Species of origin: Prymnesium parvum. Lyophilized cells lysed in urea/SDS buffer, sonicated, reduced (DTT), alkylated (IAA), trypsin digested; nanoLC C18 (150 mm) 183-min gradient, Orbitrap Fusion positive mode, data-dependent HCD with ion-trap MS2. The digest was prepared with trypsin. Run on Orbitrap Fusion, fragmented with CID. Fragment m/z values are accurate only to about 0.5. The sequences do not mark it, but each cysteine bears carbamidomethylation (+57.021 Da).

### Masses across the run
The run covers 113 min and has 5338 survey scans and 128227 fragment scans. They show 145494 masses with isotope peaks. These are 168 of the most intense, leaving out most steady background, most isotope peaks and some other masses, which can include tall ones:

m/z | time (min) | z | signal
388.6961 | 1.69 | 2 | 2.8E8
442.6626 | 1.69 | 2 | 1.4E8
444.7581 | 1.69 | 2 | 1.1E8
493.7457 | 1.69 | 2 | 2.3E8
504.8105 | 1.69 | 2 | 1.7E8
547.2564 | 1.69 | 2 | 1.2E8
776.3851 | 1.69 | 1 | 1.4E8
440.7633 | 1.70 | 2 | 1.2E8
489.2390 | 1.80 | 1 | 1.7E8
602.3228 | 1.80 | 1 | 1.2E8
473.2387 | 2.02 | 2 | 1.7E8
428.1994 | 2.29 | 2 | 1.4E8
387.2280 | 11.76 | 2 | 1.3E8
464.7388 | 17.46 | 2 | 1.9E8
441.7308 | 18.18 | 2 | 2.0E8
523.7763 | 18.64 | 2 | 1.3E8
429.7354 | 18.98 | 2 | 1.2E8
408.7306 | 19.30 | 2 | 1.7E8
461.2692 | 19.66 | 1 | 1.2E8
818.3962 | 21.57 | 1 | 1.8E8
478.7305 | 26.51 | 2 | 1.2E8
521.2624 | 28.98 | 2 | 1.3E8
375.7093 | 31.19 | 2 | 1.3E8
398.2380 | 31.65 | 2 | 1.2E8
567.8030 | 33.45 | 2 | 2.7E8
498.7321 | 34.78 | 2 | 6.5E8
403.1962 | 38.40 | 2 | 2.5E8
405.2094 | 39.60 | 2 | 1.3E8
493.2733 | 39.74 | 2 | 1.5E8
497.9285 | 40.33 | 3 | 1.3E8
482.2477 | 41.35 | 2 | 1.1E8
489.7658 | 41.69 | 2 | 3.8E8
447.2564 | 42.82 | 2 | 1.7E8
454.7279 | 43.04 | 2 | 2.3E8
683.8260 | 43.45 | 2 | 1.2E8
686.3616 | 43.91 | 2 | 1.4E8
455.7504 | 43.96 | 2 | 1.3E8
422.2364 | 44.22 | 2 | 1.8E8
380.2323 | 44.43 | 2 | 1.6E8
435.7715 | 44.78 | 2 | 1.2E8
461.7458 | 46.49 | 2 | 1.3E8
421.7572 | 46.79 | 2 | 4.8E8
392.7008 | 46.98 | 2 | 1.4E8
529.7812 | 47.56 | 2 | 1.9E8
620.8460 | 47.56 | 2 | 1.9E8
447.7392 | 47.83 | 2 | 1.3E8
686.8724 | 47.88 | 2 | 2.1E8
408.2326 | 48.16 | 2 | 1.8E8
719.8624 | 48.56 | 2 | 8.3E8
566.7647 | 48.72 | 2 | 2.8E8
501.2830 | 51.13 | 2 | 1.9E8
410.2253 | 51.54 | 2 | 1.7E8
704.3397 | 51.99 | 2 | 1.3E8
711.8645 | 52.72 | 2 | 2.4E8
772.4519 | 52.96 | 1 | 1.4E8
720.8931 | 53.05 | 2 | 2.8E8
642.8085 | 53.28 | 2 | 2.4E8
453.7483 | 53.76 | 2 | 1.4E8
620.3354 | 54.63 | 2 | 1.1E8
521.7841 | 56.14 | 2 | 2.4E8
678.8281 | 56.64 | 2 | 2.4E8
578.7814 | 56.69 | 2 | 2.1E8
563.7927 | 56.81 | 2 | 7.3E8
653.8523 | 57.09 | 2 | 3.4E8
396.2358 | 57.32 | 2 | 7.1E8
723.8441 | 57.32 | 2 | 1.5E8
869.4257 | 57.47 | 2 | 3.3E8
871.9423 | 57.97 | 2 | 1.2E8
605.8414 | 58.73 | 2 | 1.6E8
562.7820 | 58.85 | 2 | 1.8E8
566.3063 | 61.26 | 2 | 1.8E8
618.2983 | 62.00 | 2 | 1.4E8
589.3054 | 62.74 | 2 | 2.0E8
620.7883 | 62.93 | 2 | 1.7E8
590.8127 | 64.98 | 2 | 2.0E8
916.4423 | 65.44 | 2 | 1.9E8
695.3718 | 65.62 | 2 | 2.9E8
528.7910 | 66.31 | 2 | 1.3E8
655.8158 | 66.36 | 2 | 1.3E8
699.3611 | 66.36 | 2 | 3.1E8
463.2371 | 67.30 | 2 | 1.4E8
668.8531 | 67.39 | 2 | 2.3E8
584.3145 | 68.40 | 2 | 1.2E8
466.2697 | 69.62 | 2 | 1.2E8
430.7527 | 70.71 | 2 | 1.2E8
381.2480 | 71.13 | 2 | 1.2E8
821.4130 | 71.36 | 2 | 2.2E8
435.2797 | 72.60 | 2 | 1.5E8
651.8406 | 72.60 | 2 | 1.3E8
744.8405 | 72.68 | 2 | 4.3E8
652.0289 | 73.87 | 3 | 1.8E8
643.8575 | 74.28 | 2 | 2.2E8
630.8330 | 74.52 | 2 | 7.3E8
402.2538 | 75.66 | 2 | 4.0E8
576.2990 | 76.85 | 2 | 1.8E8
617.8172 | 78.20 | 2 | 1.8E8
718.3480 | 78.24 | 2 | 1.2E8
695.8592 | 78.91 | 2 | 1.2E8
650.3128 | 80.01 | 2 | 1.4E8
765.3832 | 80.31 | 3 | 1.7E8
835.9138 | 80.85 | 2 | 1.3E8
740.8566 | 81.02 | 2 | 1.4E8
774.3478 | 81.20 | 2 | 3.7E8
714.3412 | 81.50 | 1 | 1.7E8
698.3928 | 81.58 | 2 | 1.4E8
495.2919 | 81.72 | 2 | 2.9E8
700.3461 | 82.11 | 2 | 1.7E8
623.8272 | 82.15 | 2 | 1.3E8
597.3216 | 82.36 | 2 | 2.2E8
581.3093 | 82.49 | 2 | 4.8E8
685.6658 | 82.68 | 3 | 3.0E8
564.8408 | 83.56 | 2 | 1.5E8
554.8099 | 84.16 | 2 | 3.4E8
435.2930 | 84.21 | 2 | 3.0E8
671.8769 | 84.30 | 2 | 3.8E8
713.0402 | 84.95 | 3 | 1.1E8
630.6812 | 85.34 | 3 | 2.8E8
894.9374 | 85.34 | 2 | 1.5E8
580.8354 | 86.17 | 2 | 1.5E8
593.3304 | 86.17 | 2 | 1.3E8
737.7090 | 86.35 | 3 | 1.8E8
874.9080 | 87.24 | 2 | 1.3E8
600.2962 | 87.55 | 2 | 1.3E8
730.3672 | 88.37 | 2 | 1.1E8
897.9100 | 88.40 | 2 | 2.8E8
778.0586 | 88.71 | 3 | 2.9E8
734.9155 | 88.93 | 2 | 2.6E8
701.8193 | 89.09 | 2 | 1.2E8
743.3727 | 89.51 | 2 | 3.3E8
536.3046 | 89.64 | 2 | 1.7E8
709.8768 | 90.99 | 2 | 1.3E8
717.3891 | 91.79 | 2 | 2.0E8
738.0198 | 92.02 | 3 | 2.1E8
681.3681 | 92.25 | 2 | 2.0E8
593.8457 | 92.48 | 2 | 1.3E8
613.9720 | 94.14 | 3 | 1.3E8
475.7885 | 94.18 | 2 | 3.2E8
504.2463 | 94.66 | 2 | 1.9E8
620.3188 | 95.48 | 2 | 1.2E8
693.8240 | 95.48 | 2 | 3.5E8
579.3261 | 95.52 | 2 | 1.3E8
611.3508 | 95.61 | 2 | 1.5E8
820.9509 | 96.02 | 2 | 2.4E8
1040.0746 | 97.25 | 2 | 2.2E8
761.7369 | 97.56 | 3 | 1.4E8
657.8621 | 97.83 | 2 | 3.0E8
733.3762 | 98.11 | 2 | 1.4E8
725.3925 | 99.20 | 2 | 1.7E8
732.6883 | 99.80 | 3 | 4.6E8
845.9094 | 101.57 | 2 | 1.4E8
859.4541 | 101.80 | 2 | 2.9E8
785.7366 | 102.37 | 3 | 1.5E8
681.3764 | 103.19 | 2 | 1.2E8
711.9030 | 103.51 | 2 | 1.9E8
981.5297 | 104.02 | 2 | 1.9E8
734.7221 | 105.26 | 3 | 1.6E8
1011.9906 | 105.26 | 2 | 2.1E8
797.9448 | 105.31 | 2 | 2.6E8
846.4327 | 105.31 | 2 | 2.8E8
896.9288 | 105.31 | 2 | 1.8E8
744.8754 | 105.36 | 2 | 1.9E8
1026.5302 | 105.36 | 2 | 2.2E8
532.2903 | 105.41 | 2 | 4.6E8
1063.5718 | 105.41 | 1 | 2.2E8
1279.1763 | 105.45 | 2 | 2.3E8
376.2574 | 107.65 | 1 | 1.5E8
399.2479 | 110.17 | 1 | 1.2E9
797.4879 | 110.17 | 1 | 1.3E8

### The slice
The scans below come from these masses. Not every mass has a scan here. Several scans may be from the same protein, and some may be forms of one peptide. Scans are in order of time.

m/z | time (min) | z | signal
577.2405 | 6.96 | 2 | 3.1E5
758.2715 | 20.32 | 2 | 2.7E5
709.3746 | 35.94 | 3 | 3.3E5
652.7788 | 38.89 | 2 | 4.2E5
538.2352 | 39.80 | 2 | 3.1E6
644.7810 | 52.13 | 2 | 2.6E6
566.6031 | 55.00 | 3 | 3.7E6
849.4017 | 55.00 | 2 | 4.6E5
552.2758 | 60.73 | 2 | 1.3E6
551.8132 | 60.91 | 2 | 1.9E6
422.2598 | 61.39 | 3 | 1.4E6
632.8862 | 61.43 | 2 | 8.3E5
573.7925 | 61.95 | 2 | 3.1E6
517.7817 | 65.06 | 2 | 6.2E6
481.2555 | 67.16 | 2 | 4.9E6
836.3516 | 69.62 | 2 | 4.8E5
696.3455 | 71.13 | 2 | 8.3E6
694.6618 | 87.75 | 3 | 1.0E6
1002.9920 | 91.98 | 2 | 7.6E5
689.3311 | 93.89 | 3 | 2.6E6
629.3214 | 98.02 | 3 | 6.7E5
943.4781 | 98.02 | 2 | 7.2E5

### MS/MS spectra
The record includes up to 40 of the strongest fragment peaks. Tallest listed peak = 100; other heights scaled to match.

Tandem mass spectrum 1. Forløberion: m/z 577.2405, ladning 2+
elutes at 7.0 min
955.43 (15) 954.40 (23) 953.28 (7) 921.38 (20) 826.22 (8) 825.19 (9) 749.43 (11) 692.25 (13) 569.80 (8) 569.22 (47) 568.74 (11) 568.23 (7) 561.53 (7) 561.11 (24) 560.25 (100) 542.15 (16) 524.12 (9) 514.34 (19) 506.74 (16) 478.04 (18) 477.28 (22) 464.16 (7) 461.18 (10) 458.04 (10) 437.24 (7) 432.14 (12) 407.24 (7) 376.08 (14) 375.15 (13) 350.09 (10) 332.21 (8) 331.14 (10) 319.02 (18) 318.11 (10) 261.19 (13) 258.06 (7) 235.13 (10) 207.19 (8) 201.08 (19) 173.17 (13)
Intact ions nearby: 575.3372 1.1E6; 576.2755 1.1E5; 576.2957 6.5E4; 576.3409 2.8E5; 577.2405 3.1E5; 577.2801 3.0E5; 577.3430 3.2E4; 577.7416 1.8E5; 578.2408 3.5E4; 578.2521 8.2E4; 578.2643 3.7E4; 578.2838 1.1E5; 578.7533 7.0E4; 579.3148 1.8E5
Peak labels: none made
Putative IDs: none found

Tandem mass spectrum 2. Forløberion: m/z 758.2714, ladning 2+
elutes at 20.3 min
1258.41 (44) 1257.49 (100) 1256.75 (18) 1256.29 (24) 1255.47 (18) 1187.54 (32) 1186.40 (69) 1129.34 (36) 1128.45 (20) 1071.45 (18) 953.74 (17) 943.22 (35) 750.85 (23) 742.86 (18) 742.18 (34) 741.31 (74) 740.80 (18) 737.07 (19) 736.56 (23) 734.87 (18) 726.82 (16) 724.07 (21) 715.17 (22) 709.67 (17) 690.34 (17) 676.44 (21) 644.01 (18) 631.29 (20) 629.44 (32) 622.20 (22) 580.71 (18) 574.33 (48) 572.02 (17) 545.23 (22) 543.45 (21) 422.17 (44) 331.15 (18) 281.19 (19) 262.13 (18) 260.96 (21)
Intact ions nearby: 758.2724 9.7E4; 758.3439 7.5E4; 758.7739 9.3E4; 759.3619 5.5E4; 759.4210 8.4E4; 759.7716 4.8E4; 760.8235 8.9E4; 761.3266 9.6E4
Peak labels: 422.17 [y3+], 622.20 [y5+], 1071.45 [y8+], 1128.45 [y9+], 1256.29 [y11+], 331.15 [b3+], 574.33 [b6+]
Putative IDs:
#1 VCAGGECCAECSR (prob. 0.90)
Protein: Fe2OG dioxygenase domain-containing protein (AB1Y20_014828, A0AB34JWL7)

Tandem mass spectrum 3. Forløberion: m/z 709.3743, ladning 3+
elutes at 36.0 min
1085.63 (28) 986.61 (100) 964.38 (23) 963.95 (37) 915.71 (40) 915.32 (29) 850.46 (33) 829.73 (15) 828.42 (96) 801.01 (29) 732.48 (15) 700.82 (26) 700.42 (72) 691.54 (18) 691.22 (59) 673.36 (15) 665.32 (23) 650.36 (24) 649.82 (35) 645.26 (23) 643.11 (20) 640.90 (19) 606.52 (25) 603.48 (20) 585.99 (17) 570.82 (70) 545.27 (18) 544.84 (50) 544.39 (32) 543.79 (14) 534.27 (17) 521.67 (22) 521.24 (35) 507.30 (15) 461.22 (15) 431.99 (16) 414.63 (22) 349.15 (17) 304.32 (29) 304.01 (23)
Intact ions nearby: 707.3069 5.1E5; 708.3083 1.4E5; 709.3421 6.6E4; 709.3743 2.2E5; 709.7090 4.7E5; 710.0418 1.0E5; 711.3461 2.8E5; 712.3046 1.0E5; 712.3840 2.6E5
Peak labels: 543.79 [y11++], 570.82 [y17+++], 521.24 [b9++]
Putative IDs:
#1 M[Oxidation]LRPRSVPSTAEGSARPAAR (prob. 0.30)
Protein: Ubiquitin carboxyl-terminal hydrolase (AB1Y20_006433, A0AB34IZN2), if the peptide is right

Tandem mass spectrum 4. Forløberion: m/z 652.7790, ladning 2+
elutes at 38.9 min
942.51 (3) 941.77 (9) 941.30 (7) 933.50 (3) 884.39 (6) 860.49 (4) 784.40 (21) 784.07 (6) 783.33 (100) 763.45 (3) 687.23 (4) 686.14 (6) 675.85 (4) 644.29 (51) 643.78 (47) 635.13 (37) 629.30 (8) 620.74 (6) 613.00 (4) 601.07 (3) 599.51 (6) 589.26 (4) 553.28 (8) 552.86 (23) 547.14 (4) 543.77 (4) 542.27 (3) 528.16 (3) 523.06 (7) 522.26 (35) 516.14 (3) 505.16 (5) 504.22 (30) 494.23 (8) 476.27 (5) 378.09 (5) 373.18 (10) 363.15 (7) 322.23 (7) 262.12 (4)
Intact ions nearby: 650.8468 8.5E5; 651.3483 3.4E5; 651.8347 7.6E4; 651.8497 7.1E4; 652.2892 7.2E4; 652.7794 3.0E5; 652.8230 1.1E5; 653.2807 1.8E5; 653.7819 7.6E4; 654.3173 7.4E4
Peak labels: 322.23 [y2+], 542.27 [y4+], 629.30 [y5+], 783.33 [y7+], 884.39 [y8+], 552.86 [y10++], 522.26 [b5+], 763.45 [b8+], 504.22 [b5-H2O+], 494.23 [a5+], 643.78 [precursor-H2O++], 523.06 [b5+ 13C]
Putative IDs:
#1 AEYGTPGSYGM[Oxidation]R (prob. 0.99)
Protein: NADH dehydrogenase [ubiquinone] 1 alpha subcomplex subunit 7 (AB1Y20_020579, A0AB34JUZ7)

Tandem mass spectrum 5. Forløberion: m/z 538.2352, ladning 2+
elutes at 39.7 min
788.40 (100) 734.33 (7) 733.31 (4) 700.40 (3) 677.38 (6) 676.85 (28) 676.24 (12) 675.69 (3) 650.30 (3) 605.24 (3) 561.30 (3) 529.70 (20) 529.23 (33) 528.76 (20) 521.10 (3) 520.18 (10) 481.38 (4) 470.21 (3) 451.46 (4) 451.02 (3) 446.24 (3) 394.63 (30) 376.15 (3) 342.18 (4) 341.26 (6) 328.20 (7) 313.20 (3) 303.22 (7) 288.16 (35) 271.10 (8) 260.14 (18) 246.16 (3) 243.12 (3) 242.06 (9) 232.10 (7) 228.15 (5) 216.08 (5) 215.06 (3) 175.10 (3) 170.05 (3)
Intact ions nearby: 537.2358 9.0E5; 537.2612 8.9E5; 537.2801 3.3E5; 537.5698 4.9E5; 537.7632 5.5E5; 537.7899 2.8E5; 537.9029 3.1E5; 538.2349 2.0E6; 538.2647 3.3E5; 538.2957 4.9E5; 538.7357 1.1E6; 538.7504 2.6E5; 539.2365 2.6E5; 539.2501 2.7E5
Peak labels: 175.10 [y1+], 788.40 [y6+], 394.63 [y6++], 288.16 [b2+], 271.10 [b2-NH3+], 260.14 [a2+], 529.23 [precursor-H2O++]
Putative IDs:
#1 WTPEEEER (prob. 0.90)
Protein: Uncharacterized protein (AB1Y20_000739, A0AB34K8W1)

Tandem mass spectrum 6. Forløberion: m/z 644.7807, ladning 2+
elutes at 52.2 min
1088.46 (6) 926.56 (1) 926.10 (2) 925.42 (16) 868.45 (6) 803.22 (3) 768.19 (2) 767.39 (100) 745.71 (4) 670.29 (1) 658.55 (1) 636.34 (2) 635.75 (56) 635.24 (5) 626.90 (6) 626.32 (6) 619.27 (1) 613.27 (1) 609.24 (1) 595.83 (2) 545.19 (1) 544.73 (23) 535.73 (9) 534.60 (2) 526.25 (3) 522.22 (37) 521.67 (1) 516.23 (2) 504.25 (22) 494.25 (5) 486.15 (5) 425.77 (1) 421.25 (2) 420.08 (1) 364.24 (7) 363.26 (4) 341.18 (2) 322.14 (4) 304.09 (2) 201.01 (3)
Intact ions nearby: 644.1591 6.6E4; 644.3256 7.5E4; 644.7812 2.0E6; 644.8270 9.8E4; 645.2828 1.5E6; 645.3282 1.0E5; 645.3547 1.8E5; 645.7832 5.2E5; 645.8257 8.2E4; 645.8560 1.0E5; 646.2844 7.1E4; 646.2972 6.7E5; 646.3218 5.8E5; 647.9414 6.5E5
Relative to scan 4, the neutral mass is about 16.00 Da lighter. Recurring here: scan 4's b5+. Shifted by that mass, divided by the ion's charge: scan 4's y4+ to 526.25, y5+ to 613.27, y7+ to 767.39, y8+ to 868.45, y10++ to 544.73.
Peak labels: 363.26 [y3+], 526.25 [y4+], 613.27 [y5+], 767.39 [y7+], 868.45 [y8+], 925.42 [y9+], 1088.46 [y10+], 544.73 [y10++], 201.01 [b2+], 364.24 [b3+], 421.25 [b4+], 522.22 [b5+], 619.27 [b6+], 535.73 [y10-H2O++], 504.25 [b5-H2O+], 494.25 [a5+], 635.75 [precursor-H2O++], 768.19 [y7+ 13C]
Putative IDs:
#1 AEYGTPGSYGMR (prob. 0.99)
Protein: NADH dehydrogenase [ubiquinone] 1 alpha subcomplex subunit 7 (AB1Y20_020579, A0AB34JUZ7)

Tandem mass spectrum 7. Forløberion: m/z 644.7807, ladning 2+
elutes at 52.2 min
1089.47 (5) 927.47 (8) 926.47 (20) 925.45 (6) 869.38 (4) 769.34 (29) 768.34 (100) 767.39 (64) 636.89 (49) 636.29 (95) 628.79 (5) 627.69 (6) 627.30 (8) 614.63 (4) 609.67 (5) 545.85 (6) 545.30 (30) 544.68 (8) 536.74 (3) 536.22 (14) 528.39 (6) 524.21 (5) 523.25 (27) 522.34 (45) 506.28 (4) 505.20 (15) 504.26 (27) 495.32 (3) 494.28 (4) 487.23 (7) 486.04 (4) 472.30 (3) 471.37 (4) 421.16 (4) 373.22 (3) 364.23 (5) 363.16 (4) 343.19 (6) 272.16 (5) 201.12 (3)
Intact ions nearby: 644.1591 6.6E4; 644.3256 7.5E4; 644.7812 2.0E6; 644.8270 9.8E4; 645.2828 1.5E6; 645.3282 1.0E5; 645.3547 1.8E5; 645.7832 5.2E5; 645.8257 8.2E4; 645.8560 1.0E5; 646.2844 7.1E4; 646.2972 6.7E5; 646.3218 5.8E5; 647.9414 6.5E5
Same precursor as scan 6 and at about the same time. Recurring here: scan 6's b2+, b3+, b4+, b5+, y3+, y7+, y9+ and y10++.
Peak labels: 363.16 [y3+], 767.39 [y7+], 925.45 [y9+], 544.68 [y10++], 201.12 [b2+], 364.23 [b3+], 421.16 [b4+], 522.34 [b5+], 926.47 [b9+], 504.26 [b5-H2O+], 494.28 [a5+], 927.47 [b9+ 13C]
Putative IDs:
#1 AEYGTPGSYGMR (prob. 0.99)
Protein: NADH dehydrogenase [ubiquinone] 1 alpha subcomplex subunit 7 (AB1Y20_020579, A0AB34JUZ7)

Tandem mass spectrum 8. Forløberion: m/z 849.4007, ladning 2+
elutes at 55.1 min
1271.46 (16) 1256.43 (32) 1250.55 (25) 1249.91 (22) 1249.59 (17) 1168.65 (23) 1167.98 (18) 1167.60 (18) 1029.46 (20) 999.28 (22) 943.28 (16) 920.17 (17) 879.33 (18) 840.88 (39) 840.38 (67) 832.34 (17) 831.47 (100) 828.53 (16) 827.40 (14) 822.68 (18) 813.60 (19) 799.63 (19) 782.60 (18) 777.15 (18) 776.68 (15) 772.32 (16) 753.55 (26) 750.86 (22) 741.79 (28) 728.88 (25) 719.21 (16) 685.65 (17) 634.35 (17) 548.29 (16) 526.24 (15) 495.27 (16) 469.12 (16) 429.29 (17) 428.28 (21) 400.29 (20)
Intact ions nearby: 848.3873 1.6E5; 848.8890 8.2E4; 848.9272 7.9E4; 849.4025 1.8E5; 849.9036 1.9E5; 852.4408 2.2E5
Peak labels: 548.29 [y5+], 999.28 [y8+], 1256.43 [y10+], 1249.59 [b11+], 840.38 [precursor-H2O++]
Putative IDs:
#1 TPSGVEQHWQVMNGK (prob. 0.90)
Protein: Uncharacterized protein (AB1Y20_000739, A0AB34K8W1)

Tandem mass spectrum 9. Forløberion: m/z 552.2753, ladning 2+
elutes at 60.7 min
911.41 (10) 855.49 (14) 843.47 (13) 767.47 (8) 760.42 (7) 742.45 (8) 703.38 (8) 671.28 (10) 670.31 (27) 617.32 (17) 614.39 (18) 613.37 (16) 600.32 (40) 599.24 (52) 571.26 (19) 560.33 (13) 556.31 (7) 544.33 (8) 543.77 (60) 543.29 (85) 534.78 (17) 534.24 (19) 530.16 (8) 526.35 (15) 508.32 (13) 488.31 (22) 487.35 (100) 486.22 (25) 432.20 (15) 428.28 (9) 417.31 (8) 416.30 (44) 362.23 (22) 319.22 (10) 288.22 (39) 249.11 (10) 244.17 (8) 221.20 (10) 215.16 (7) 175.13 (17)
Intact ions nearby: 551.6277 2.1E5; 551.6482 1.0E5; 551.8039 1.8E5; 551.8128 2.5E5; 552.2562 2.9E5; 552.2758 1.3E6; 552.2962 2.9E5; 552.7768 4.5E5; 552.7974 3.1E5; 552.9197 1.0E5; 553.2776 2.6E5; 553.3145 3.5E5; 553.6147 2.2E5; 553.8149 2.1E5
Peak labels: 175.13 [y1+], 288.22 [y2+], 416.30 [y3+], 487.35 [y4+], 843.47 [y7+], 617.32 [b5+], 486.22 [b4-H2O+], 599.24 [b5-H2O+], 670.31 [b6-H2O+], 911.41 [b8-H2O+], 543.29 [precursor-H2O++], 417.31 [y3+ 13C], 488.31 [y4+ 13C]
Putative IDs:
#1 EMDQIAQLR (prob. 0.99)
Protein: Enoyl-CoA hydratase (AB1Y20_017846, A0AB34JN84)

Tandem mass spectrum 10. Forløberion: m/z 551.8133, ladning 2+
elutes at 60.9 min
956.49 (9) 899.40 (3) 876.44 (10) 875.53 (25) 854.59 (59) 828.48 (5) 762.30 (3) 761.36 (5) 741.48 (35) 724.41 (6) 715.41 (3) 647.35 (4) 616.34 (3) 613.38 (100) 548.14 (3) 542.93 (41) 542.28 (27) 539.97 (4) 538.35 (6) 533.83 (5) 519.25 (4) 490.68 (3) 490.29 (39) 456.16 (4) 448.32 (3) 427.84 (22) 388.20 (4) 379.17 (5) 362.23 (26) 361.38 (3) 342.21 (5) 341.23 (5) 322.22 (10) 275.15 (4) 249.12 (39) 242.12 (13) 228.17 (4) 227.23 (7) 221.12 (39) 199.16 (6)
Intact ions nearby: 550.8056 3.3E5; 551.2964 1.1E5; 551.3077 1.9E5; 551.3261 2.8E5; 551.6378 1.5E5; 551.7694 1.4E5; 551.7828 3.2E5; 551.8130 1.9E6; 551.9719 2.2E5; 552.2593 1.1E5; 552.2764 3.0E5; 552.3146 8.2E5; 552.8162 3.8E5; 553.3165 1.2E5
Peak labels: 275.15 [y2+], 388.20 [y3+], 613.38 [y5+], 741.48 [y6+], 854.59 [y7+], 427.84 [y7++], 249.12 [b2+], 362.23 [b3+], 490.29 [b4+], 715.41 [b6+], 828.48 [b7+], 956.49 [b8+], 724.41 [y6-NH3+], 221.12 [a2+], 542.93 [precursor-H2O++]
Putative IDs:
#1 TFLQPQLQK (prob. 0.99)
Protein: Endonuclease/exonuclease/phosphatase domain-containing protein (AB1Y20_021290, A0AB34JLM5)

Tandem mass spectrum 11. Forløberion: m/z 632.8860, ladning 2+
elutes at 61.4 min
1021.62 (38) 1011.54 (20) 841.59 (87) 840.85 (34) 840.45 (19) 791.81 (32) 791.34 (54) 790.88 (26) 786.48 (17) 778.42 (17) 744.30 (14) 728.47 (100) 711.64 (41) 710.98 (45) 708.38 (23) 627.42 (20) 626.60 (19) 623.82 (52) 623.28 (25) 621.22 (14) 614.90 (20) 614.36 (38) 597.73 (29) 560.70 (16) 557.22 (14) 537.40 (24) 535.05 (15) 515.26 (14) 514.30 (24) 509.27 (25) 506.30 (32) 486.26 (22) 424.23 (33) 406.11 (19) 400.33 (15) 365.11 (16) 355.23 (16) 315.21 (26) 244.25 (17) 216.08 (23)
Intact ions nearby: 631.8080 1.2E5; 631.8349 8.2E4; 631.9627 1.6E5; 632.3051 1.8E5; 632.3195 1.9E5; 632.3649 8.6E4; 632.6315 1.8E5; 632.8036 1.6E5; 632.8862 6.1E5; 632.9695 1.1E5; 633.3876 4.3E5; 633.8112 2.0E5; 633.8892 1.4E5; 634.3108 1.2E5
Peak labels: 244.25 [y2+], 400.33 [y3+], 514.30 [y4+], 627.42 [y5+], 728.47 [y6+], 841.59 [y7+], 1011.54 [y9+], 506.30 [y9++], 424.23 [b5+], 537.40 [b6+], 1021.62 [b10+], 623.82 [precursor-H2O++]
Putative IDs:
#1 GPVGLITLNRPK (prob. 0.99)
Protein: Enoyl-CoA hydratase (AB1Y20_017846, A0AB34JN84)

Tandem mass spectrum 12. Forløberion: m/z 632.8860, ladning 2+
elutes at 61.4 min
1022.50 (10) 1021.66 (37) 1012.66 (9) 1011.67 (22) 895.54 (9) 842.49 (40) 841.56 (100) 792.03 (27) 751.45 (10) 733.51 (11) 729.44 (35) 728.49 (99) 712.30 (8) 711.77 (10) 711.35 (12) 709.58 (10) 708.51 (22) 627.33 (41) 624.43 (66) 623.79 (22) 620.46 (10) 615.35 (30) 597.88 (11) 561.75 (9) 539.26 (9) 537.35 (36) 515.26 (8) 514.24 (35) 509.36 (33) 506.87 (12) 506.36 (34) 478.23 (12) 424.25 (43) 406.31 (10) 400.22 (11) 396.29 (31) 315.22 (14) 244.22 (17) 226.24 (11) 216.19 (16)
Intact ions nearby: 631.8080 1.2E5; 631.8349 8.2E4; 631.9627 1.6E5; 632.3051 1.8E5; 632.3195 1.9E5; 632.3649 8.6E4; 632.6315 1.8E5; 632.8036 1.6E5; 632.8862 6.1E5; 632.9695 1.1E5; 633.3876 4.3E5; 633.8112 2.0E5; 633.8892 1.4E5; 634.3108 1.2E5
Same precursor as scan 11 and at about the same time. Shared peaks include that scan's y2+, y3+, y4+, y5+, y6+, y7+, y9+ and y9++.
Peak labels: 244.22 [y2+], 400.22 [y3+], 514.24 [y4+], 627.33 [y5+], 728.49 [y6+], 841.56 [y7+], 1011.67 [y9+], 506.36 [y9++], 424.25 [b5+], 537.35 [b6+], 751.45 [b8+], 1021.66 [b10+], 711.35 [y6-NH3+], 406.31 [b5-H2O+], 620.46 [b7-H2O+], 733.51 [b8-H2O+], 396.29 [a5+], 226.24 [a3+ or y2-H2O+], 623.79 [precursor-H2O++], 515.26 [y4+ 13C], 729.44 [y6+ 13C], 842.49 [y7+ 13C], 1012.66 [y9+ 13C], 1022.50 [b10+ 13C]
Putative IDs:
#1 GPVGLITLNRPK (prob. 0.99)
Protein: Enoyl-CoA hydratase (AB1Y20_017846, A0AB34JN84)

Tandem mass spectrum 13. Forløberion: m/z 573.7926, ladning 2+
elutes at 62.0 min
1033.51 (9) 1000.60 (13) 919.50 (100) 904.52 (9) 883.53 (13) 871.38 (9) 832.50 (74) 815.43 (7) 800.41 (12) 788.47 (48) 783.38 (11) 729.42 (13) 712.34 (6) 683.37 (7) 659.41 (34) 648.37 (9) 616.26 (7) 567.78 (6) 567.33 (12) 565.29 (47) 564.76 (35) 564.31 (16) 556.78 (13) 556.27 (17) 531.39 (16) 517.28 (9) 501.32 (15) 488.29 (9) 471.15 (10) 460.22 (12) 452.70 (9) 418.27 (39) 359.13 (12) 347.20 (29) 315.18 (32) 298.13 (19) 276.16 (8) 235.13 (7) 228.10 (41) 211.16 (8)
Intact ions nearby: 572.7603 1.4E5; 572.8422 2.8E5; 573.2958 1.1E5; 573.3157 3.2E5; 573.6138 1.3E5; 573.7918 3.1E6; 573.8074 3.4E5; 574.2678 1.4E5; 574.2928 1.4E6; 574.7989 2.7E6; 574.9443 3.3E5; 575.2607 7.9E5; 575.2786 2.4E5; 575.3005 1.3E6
Peak labels: 276.16 [y2+], 347.20 [y3+], 418.27 [y4+], 531.39 [y5+], 659.41 [y6+], 788.47 [y7+], 919.50 [y8+], 1033.51 [y9+], 517.28 [y9++], 228.10 [b2+], 359.13 [b3+], 488.29 [b4+], 616.26 [b5+], 729.42 [b6+], 800.41 [b7+], 871.38 [b8+], 1000.60 [b9+], 211.16 [b2-NH3+], 471.15 [b4-NH3+], 712.34 [b6-NH3+], 783.38 [b7-NH3+], 460.22 [a4+ or y8++], 564.76 [precursor-H2O++]
Putative IDs:
#1 LNMEQIAAEK (prob. 0.99)
Protein: Eukaryotic translation initiation factor 3 subunit E (AB1Y20_020195, A0AB34JUI7)

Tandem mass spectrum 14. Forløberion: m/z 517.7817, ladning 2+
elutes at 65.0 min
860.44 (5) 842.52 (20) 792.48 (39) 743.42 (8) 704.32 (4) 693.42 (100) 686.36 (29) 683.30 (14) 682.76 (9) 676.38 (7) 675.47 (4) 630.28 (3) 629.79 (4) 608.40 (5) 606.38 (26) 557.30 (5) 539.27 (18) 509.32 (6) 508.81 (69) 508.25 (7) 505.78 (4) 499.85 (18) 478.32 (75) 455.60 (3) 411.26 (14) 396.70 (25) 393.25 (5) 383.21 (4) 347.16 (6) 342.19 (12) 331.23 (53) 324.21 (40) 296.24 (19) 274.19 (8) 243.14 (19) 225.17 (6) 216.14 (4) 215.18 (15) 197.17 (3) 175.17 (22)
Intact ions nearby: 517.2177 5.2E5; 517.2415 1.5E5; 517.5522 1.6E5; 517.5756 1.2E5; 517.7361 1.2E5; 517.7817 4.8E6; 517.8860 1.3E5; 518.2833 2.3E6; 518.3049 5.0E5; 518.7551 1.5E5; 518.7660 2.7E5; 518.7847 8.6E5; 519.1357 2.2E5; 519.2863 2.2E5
Peak labels: 175.17 [y1+], 274.19 [y2+], 331.23 [y3+], 478.32 [y4+], 606.38 [y5+], 693.42 [y6+], 347.16 [y6++], 792.48 [y7+], 396.70 [y7++], 243.14 [b2+], 342.19 [b3+], 557.30 [b5+], 704.32 [b6+], 860.44 [b8+], 675.47 [y6-H2O+], 225.17 [b2-H2O+], 324.21 [b3-H2O+], 411.26 [b4-H2O+], 539.27 [b5-H2O+], 686.36 [b6-H2O+], 743.42 [b7-H2O+], 842.52 [b8-H2O+], 215.18 [a2+], 508.81 [precursor-H2O++]
Putative IDs:
#1 ELVSQFGVR (prob. 0.99)
Protein: Uncharacterized protein (AB1Y20_000739, A0AB34K8W1)

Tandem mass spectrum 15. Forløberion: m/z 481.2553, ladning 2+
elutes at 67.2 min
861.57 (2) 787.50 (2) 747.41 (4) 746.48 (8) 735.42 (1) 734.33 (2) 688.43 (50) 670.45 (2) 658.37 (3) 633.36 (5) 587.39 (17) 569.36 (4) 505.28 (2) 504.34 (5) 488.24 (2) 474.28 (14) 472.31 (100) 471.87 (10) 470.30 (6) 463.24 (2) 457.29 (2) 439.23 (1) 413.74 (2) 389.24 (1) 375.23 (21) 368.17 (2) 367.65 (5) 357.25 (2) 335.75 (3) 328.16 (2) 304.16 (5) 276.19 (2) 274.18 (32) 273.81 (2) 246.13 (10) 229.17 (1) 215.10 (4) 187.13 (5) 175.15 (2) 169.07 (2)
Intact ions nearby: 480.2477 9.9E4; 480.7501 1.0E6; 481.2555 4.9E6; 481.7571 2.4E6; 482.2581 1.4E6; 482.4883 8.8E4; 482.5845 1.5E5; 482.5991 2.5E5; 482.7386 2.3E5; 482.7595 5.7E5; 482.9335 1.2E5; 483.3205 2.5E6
Peak labels: 175.15 [y1+], 304.16 [y2+], 474.28 [y4+], 688.43 [y6+], 274.18 [b2+], 488.24 [b4+], 658.37 [b6+], 670.45 [y6-H2O+], 335.75 [y6-H2O++], 470.30 [b4-H2O+], 246.13 [a2+], 375.23 [y3+ or b3+], 587.39 [y5+ or b5+], 472.31 [precursor-H2O++]
Putative IDs:
#1 SWTLVAER (prob. 0.99)
Protein: Uncharacterized protein (AB1Y20_000739, A0AB34K8W1)

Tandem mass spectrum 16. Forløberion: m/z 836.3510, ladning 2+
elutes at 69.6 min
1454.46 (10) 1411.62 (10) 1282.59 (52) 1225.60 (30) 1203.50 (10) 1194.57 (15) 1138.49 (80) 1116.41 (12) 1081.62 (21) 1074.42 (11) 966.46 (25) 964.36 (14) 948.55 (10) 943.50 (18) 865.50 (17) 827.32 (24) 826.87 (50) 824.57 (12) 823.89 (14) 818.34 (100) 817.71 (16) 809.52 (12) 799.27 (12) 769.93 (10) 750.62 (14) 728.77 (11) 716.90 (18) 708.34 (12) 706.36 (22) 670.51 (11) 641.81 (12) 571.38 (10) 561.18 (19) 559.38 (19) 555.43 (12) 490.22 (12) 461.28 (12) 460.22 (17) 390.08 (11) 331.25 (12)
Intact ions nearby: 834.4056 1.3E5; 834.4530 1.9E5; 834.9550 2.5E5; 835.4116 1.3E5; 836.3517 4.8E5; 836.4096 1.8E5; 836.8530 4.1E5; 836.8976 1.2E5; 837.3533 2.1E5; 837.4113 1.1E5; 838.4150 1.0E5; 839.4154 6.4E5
Peak labels: 331.25 [y3+], 460.22 [y4+], 559.38 [y5+], 966.46 [y8+], 1081.62 [y9+], 1138.49 [y10+], 1225.60 [y11+], 1282.59 [y12+], 641.81 [y12++], 1411.62 [y13+], 390.08 [b3+], 1454.46 [b13+], 948.55 [y8-H2O+], 706.36 [y13++ or b7+], 826.87 [precursor-H2O++]
Putative IDs:
#1 EMEGSGDEDYVELAK (prob. 0.99)
Protein: Uncharacterized protein (AB1Y20_018373, A0AB34JRG8)

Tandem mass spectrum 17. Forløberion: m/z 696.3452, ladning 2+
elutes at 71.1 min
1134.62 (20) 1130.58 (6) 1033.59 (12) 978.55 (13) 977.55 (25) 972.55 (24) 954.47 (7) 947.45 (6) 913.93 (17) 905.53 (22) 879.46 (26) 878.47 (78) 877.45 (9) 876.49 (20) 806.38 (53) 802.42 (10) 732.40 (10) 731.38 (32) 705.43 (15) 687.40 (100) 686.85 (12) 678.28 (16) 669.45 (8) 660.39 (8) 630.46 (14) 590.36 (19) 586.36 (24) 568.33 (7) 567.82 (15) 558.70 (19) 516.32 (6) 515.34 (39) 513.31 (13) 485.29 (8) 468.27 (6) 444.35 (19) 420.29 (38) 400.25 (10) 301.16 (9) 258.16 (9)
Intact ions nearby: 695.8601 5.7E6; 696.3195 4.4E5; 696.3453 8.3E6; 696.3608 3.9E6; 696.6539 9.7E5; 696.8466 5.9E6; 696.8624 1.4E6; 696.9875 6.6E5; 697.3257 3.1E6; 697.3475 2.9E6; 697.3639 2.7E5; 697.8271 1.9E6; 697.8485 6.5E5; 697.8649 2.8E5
Peak labels: 420.29 [y4+], 590.36 [y6+], 705.43 [y7+], 806.38 [y8+], 905.53 [y9+], 1033.59 [y10+], 1134.62 [y11+], 567.82 [y11++], 258.16 [b2+], 586.36 [b5+], 802.42 [b7+], 972.55 [b9+], 1130.58 [b11+], 515.34 [y5-H2O+], 444.35 [y9-H2O++], 568.33 [b5-H2O+], 669.45 [b6-H2O+], 954.47 [b9-H2O+]
Putative IDs:
#1 AWTQVTDGLGTSR (prob. 0.99)
Protein: Uncharacterized protein (AB1Y20_000739, A0AB34K8W1)

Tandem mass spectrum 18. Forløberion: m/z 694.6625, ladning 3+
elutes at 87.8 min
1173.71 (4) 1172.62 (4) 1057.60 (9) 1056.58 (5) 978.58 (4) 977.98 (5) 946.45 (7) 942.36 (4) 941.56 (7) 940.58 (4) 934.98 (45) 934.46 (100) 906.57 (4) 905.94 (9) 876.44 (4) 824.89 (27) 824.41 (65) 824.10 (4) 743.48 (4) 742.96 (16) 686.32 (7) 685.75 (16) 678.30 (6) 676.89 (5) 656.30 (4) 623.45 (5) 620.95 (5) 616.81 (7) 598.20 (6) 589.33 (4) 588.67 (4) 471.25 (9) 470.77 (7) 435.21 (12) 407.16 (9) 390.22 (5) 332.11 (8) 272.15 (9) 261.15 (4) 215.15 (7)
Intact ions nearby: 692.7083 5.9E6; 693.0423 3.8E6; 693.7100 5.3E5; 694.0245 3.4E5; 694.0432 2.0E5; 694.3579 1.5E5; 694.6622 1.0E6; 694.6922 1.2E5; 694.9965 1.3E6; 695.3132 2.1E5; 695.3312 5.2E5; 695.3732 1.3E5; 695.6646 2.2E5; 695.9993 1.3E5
Peak labels: 678.30 [y12++], 742.96 [y13++], 824.41 [y14++], 905.94 [y15++], 934.46 [y16++], 215.15 [b2+], 272.15 [b3+], 435.21 [b4+], 598.20 [b5+], 390.22 [y3-NH3+], 407.16 [y3+ or a4+]
Putative IDs:
#1 DVGYYEDTPLSLNHALM[Oxidation]K (prob. 0.90)
Protein: NADH dehydrogenase [ubiquinone] 1 alpha subcomplex subunit 7 (AB1Y20_020579, A0AB34JUZ7)

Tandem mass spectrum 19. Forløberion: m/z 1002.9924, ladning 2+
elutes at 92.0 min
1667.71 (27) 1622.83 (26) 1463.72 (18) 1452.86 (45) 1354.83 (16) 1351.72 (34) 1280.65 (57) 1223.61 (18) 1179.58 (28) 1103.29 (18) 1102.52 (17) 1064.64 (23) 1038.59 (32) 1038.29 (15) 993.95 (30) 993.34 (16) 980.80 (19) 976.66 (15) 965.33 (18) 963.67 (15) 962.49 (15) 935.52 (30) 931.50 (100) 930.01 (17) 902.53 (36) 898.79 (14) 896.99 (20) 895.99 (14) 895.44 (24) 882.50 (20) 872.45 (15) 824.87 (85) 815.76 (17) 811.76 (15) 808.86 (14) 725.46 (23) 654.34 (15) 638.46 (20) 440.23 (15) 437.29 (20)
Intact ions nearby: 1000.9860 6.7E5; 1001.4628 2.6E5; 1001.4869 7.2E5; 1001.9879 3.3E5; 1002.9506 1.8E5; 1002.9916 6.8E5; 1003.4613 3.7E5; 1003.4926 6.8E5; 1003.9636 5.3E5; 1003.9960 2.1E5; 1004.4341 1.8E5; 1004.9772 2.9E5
Peak labels: 437.29 [y3+], 935.52 [y8+], 1064.64 [y9+], 1179.58 [y10+], 1280.65 [y11+], 1351.72 [y12+], 1452.86 [y13+], 824.87 [y15++], 882.50 [y16++], 654.34 [b7+], 725.46 [b8+], 1667.71 [b17+], 930.01 [y17-H2O++], 993.95 [precursor-H2O++]
Putative IDs:
#1 AGIDPVTATDEANEALVYR (prob. 0.99)
Protein: Inositol-phosphate phosphatase (AB1Y20_003032, A0AB34JC34)

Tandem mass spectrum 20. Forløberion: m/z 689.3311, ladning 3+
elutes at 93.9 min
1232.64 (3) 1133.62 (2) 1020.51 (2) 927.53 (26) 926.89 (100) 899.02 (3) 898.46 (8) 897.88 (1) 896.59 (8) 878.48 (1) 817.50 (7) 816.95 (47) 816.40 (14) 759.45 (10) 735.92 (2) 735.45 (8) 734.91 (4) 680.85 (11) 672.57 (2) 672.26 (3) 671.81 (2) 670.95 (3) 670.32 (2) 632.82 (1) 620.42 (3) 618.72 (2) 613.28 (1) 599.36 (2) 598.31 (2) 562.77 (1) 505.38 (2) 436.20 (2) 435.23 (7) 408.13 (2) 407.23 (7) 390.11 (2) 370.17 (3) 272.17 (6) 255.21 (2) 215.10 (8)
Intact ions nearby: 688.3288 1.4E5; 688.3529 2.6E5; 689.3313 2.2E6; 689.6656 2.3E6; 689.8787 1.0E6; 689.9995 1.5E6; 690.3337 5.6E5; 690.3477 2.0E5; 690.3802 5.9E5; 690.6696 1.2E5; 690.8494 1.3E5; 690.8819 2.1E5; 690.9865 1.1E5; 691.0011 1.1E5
Compared with scan 18, this peptide measures about 15.99 Da lighter. Shared peaks include that scan's b2+, b3+, b4+ and b5+. Moved by the same mass, divided by the ion's charge: that scan's y12++ to 670.32, y14++ to 816.40, y16++ to 926.89.
Peak labels: 670.32 [y12++], 816.40 [y14++], 926.89 [y16++], 215.10 [b2+], 272.17 [b3+], 435.23 [b4+], 598.31 [b5+], 896.59 [y8-NH3+], 407.23 [a4+], 436.20 [b4+ 13C]
Putative IDs:
#1 DVGYYEDTPLSLNHALMK (prob. 0.90)
Protein: NADH dehydrogenase [ubiquinone] 1 alpha subcomplex subunit 7 (AB1Y20_020579, A0AB34JUZ7)

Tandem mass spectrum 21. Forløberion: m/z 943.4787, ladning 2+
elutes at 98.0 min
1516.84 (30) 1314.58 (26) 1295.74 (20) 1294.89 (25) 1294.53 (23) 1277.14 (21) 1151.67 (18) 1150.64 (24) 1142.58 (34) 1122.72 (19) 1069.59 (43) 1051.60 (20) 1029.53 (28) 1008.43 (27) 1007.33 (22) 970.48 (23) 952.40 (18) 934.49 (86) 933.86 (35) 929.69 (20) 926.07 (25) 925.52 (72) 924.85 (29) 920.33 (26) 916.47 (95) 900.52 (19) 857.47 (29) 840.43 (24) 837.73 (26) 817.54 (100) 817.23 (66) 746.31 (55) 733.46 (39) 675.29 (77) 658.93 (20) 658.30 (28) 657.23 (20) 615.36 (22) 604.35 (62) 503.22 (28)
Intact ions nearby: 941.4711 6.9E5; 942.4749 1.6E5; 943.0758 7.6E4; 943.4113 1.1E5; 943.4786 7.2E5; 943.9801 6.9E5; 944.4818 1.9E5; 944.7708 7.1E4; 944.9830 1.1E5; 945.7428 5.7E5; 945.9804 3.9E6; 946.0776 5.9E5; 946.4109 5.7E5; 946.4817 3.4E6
Peak labels: 503.22 [y5+], 604.35 [y6+], 675.29 [y7+], 746.31 [y8+], 817.54 [y9+], 916.47 [y10+], 1029.53 [y11+], 1142.58 [y12+], 1314.58 [y14+], 1516.84 [y16+], 857.47 [b9+], 970.48 [b10+], 1069.59 [b11+], 657.23 [y7-H2O+], 840.43 [b9-NH3+], 952.40 [b10-H2O+], 1051.60 [b11-H2O+], 658.30 [y7-NH3+ or y14++], 934.49 [precursor-H2O++]
Putative IDs:
#1 QGAISDGDLIVAAATGVDGR (prob. 0.99)
Protein: Endonuclease/exonuclease/phosphatase domain-containing protein (AB1Y20_021290, A0AB34JLM5)

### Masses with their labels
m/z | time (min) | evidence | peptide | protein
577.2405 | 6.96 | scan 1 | unknown | -
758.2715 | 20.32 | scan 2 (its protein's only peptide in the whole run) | VCAGGECCAECSR | Fe2OG dioxygenase domain-containing protein (A0AB34JWL7) (rests on one peptide)
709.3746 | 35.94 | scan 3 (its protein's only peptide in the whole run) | M[Oxidation]LRPRSVPSTAEGSARPAAR (only a guess) | Ubiquitin carboxyl-terminal hydrolase (A0AB34IZN2), if the peptide is right (rests on one peptide)
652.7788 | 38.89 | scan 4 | AEYGTPGSYGM[Oxidation]R | NADH dehydrogenase [ubiquinone] 1 alpha subcomplex subunit 7 (A0AB34JUZ7)
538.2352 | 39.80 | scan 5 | WTPEEEER | Uncharacterized protein (A0AB34K8W1)
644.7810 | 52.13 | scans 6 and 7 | AEYGTPGSYGMR | NADH dehydrogenase [ubiquinone] 1 alpha subcomplex subunit 7 (A0AB34JUZ7)
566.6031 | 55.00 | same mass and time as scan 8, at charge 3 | TPSGVEQHWQVMNGK | Uncharacterized protein (A0AB34K8W1)
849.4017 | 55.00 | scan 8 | TPSGVEQHWQVMNGK | Uncharacterized protein (A0AB34K8W1)
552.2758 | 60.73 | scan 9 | EMDQIAQLR | Enoyl-CoA hydratase (A0AB34JN84)
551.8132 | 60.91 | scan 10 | TFLQPQLQK | Endonuclease/exonuclease/phosphatase domain-containing protein (A0AB34JLM5)
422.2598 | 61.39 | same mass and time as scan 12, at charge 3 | GPVGLITLNRPK | Enoyl-CoA hydratase (A0AB34JN84)
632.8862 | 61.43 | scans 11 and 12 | GPVGLITLNRPK | Enoyl-CoA hydratase (A0AB34JN84)
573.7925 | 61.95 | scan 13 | LNMEQIAAEK | Eukaryotic translation initiation factor 3 subunit E (A0AB34JUI7)
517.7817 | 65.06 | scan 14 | ELVSQFGVR | Uncharacterized protein (A0AB34K8W1)
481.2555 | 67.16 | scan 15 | SWTLVAER | Uncharacterized protein (A0AB34K8W1)
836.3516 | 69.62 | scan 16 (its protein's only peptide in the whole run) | EMEGSGDEDYVELAK | Uncharacterized protein (A0AB34JRG8) (rests on one peptide)
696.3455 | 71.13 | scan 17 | AWTQVTDGLGTSR | Uncharacterized protein (A0AB34K8W1)
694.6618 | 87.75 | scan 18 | DVGYYEDTPLSLNHALM[Oxidation]K | NADH dehydrogenase [ubiquinone] 1 alpha subcomplex subunit 7 (A0AB34JUZ7)
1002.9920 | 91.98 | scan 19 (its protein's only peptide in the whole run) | AGIDPVTATDEANEALVYR | Inositol-phosphate phosphatase (A0AB34JC34) (rests on one peptide)
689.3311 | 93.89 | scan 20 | DVGYYEDTPLSLNHALMK | NADH dehydrogenase [ubiquinone] 1 alpha subcomplex subunit 7 (A0AB34JUZ7)
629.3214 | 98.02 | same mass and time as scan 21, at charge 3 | QGAISDGDLIVAAATGVDGR | Endonuclease/exonuclease/phosphatase domain-containing protein (A0AB34JLM5)
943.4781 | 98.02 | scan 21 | QGAISDGDLIVAAATGVDGR | Endonuclease/exonuclease/phosphatase domain-containing protein (A0AB34JLM5)

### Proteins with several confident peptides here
- Scans 4, 6, 7, 18 and 20: 2 peptides of NADH dehydrogenase [ubiquinone] 1 alpha subcomplex subunit 7 (AB1Y20_020579, A0AB34JUZ7). These scans cover residues 74-91 and 119-130 of its 148 residues.
- Scans 5, 8, 14, 15 and 17: 5 peptides of Uncharacterized protein (AB1Y20_000739, A0AB34K8W1). These scans cover residues 61-68, 80-87 and 178-214 of its 435 residues.
- Scans 9, 11 and 12: 2 peptides of Enoyl-CoA hydratase (AB1Y20_017846, A0AB34JN84). These scans cover residues 30-41 and 105-113 of its 321 residues.
- Scans 10 and 21: 2 peptides of Endonuclease/exonuclease/phosphatase domain-containing protein (AB1Y20_021290, A0AB34JLM5). These scans cover residues 320-339 and 426-434 of its 502 residues.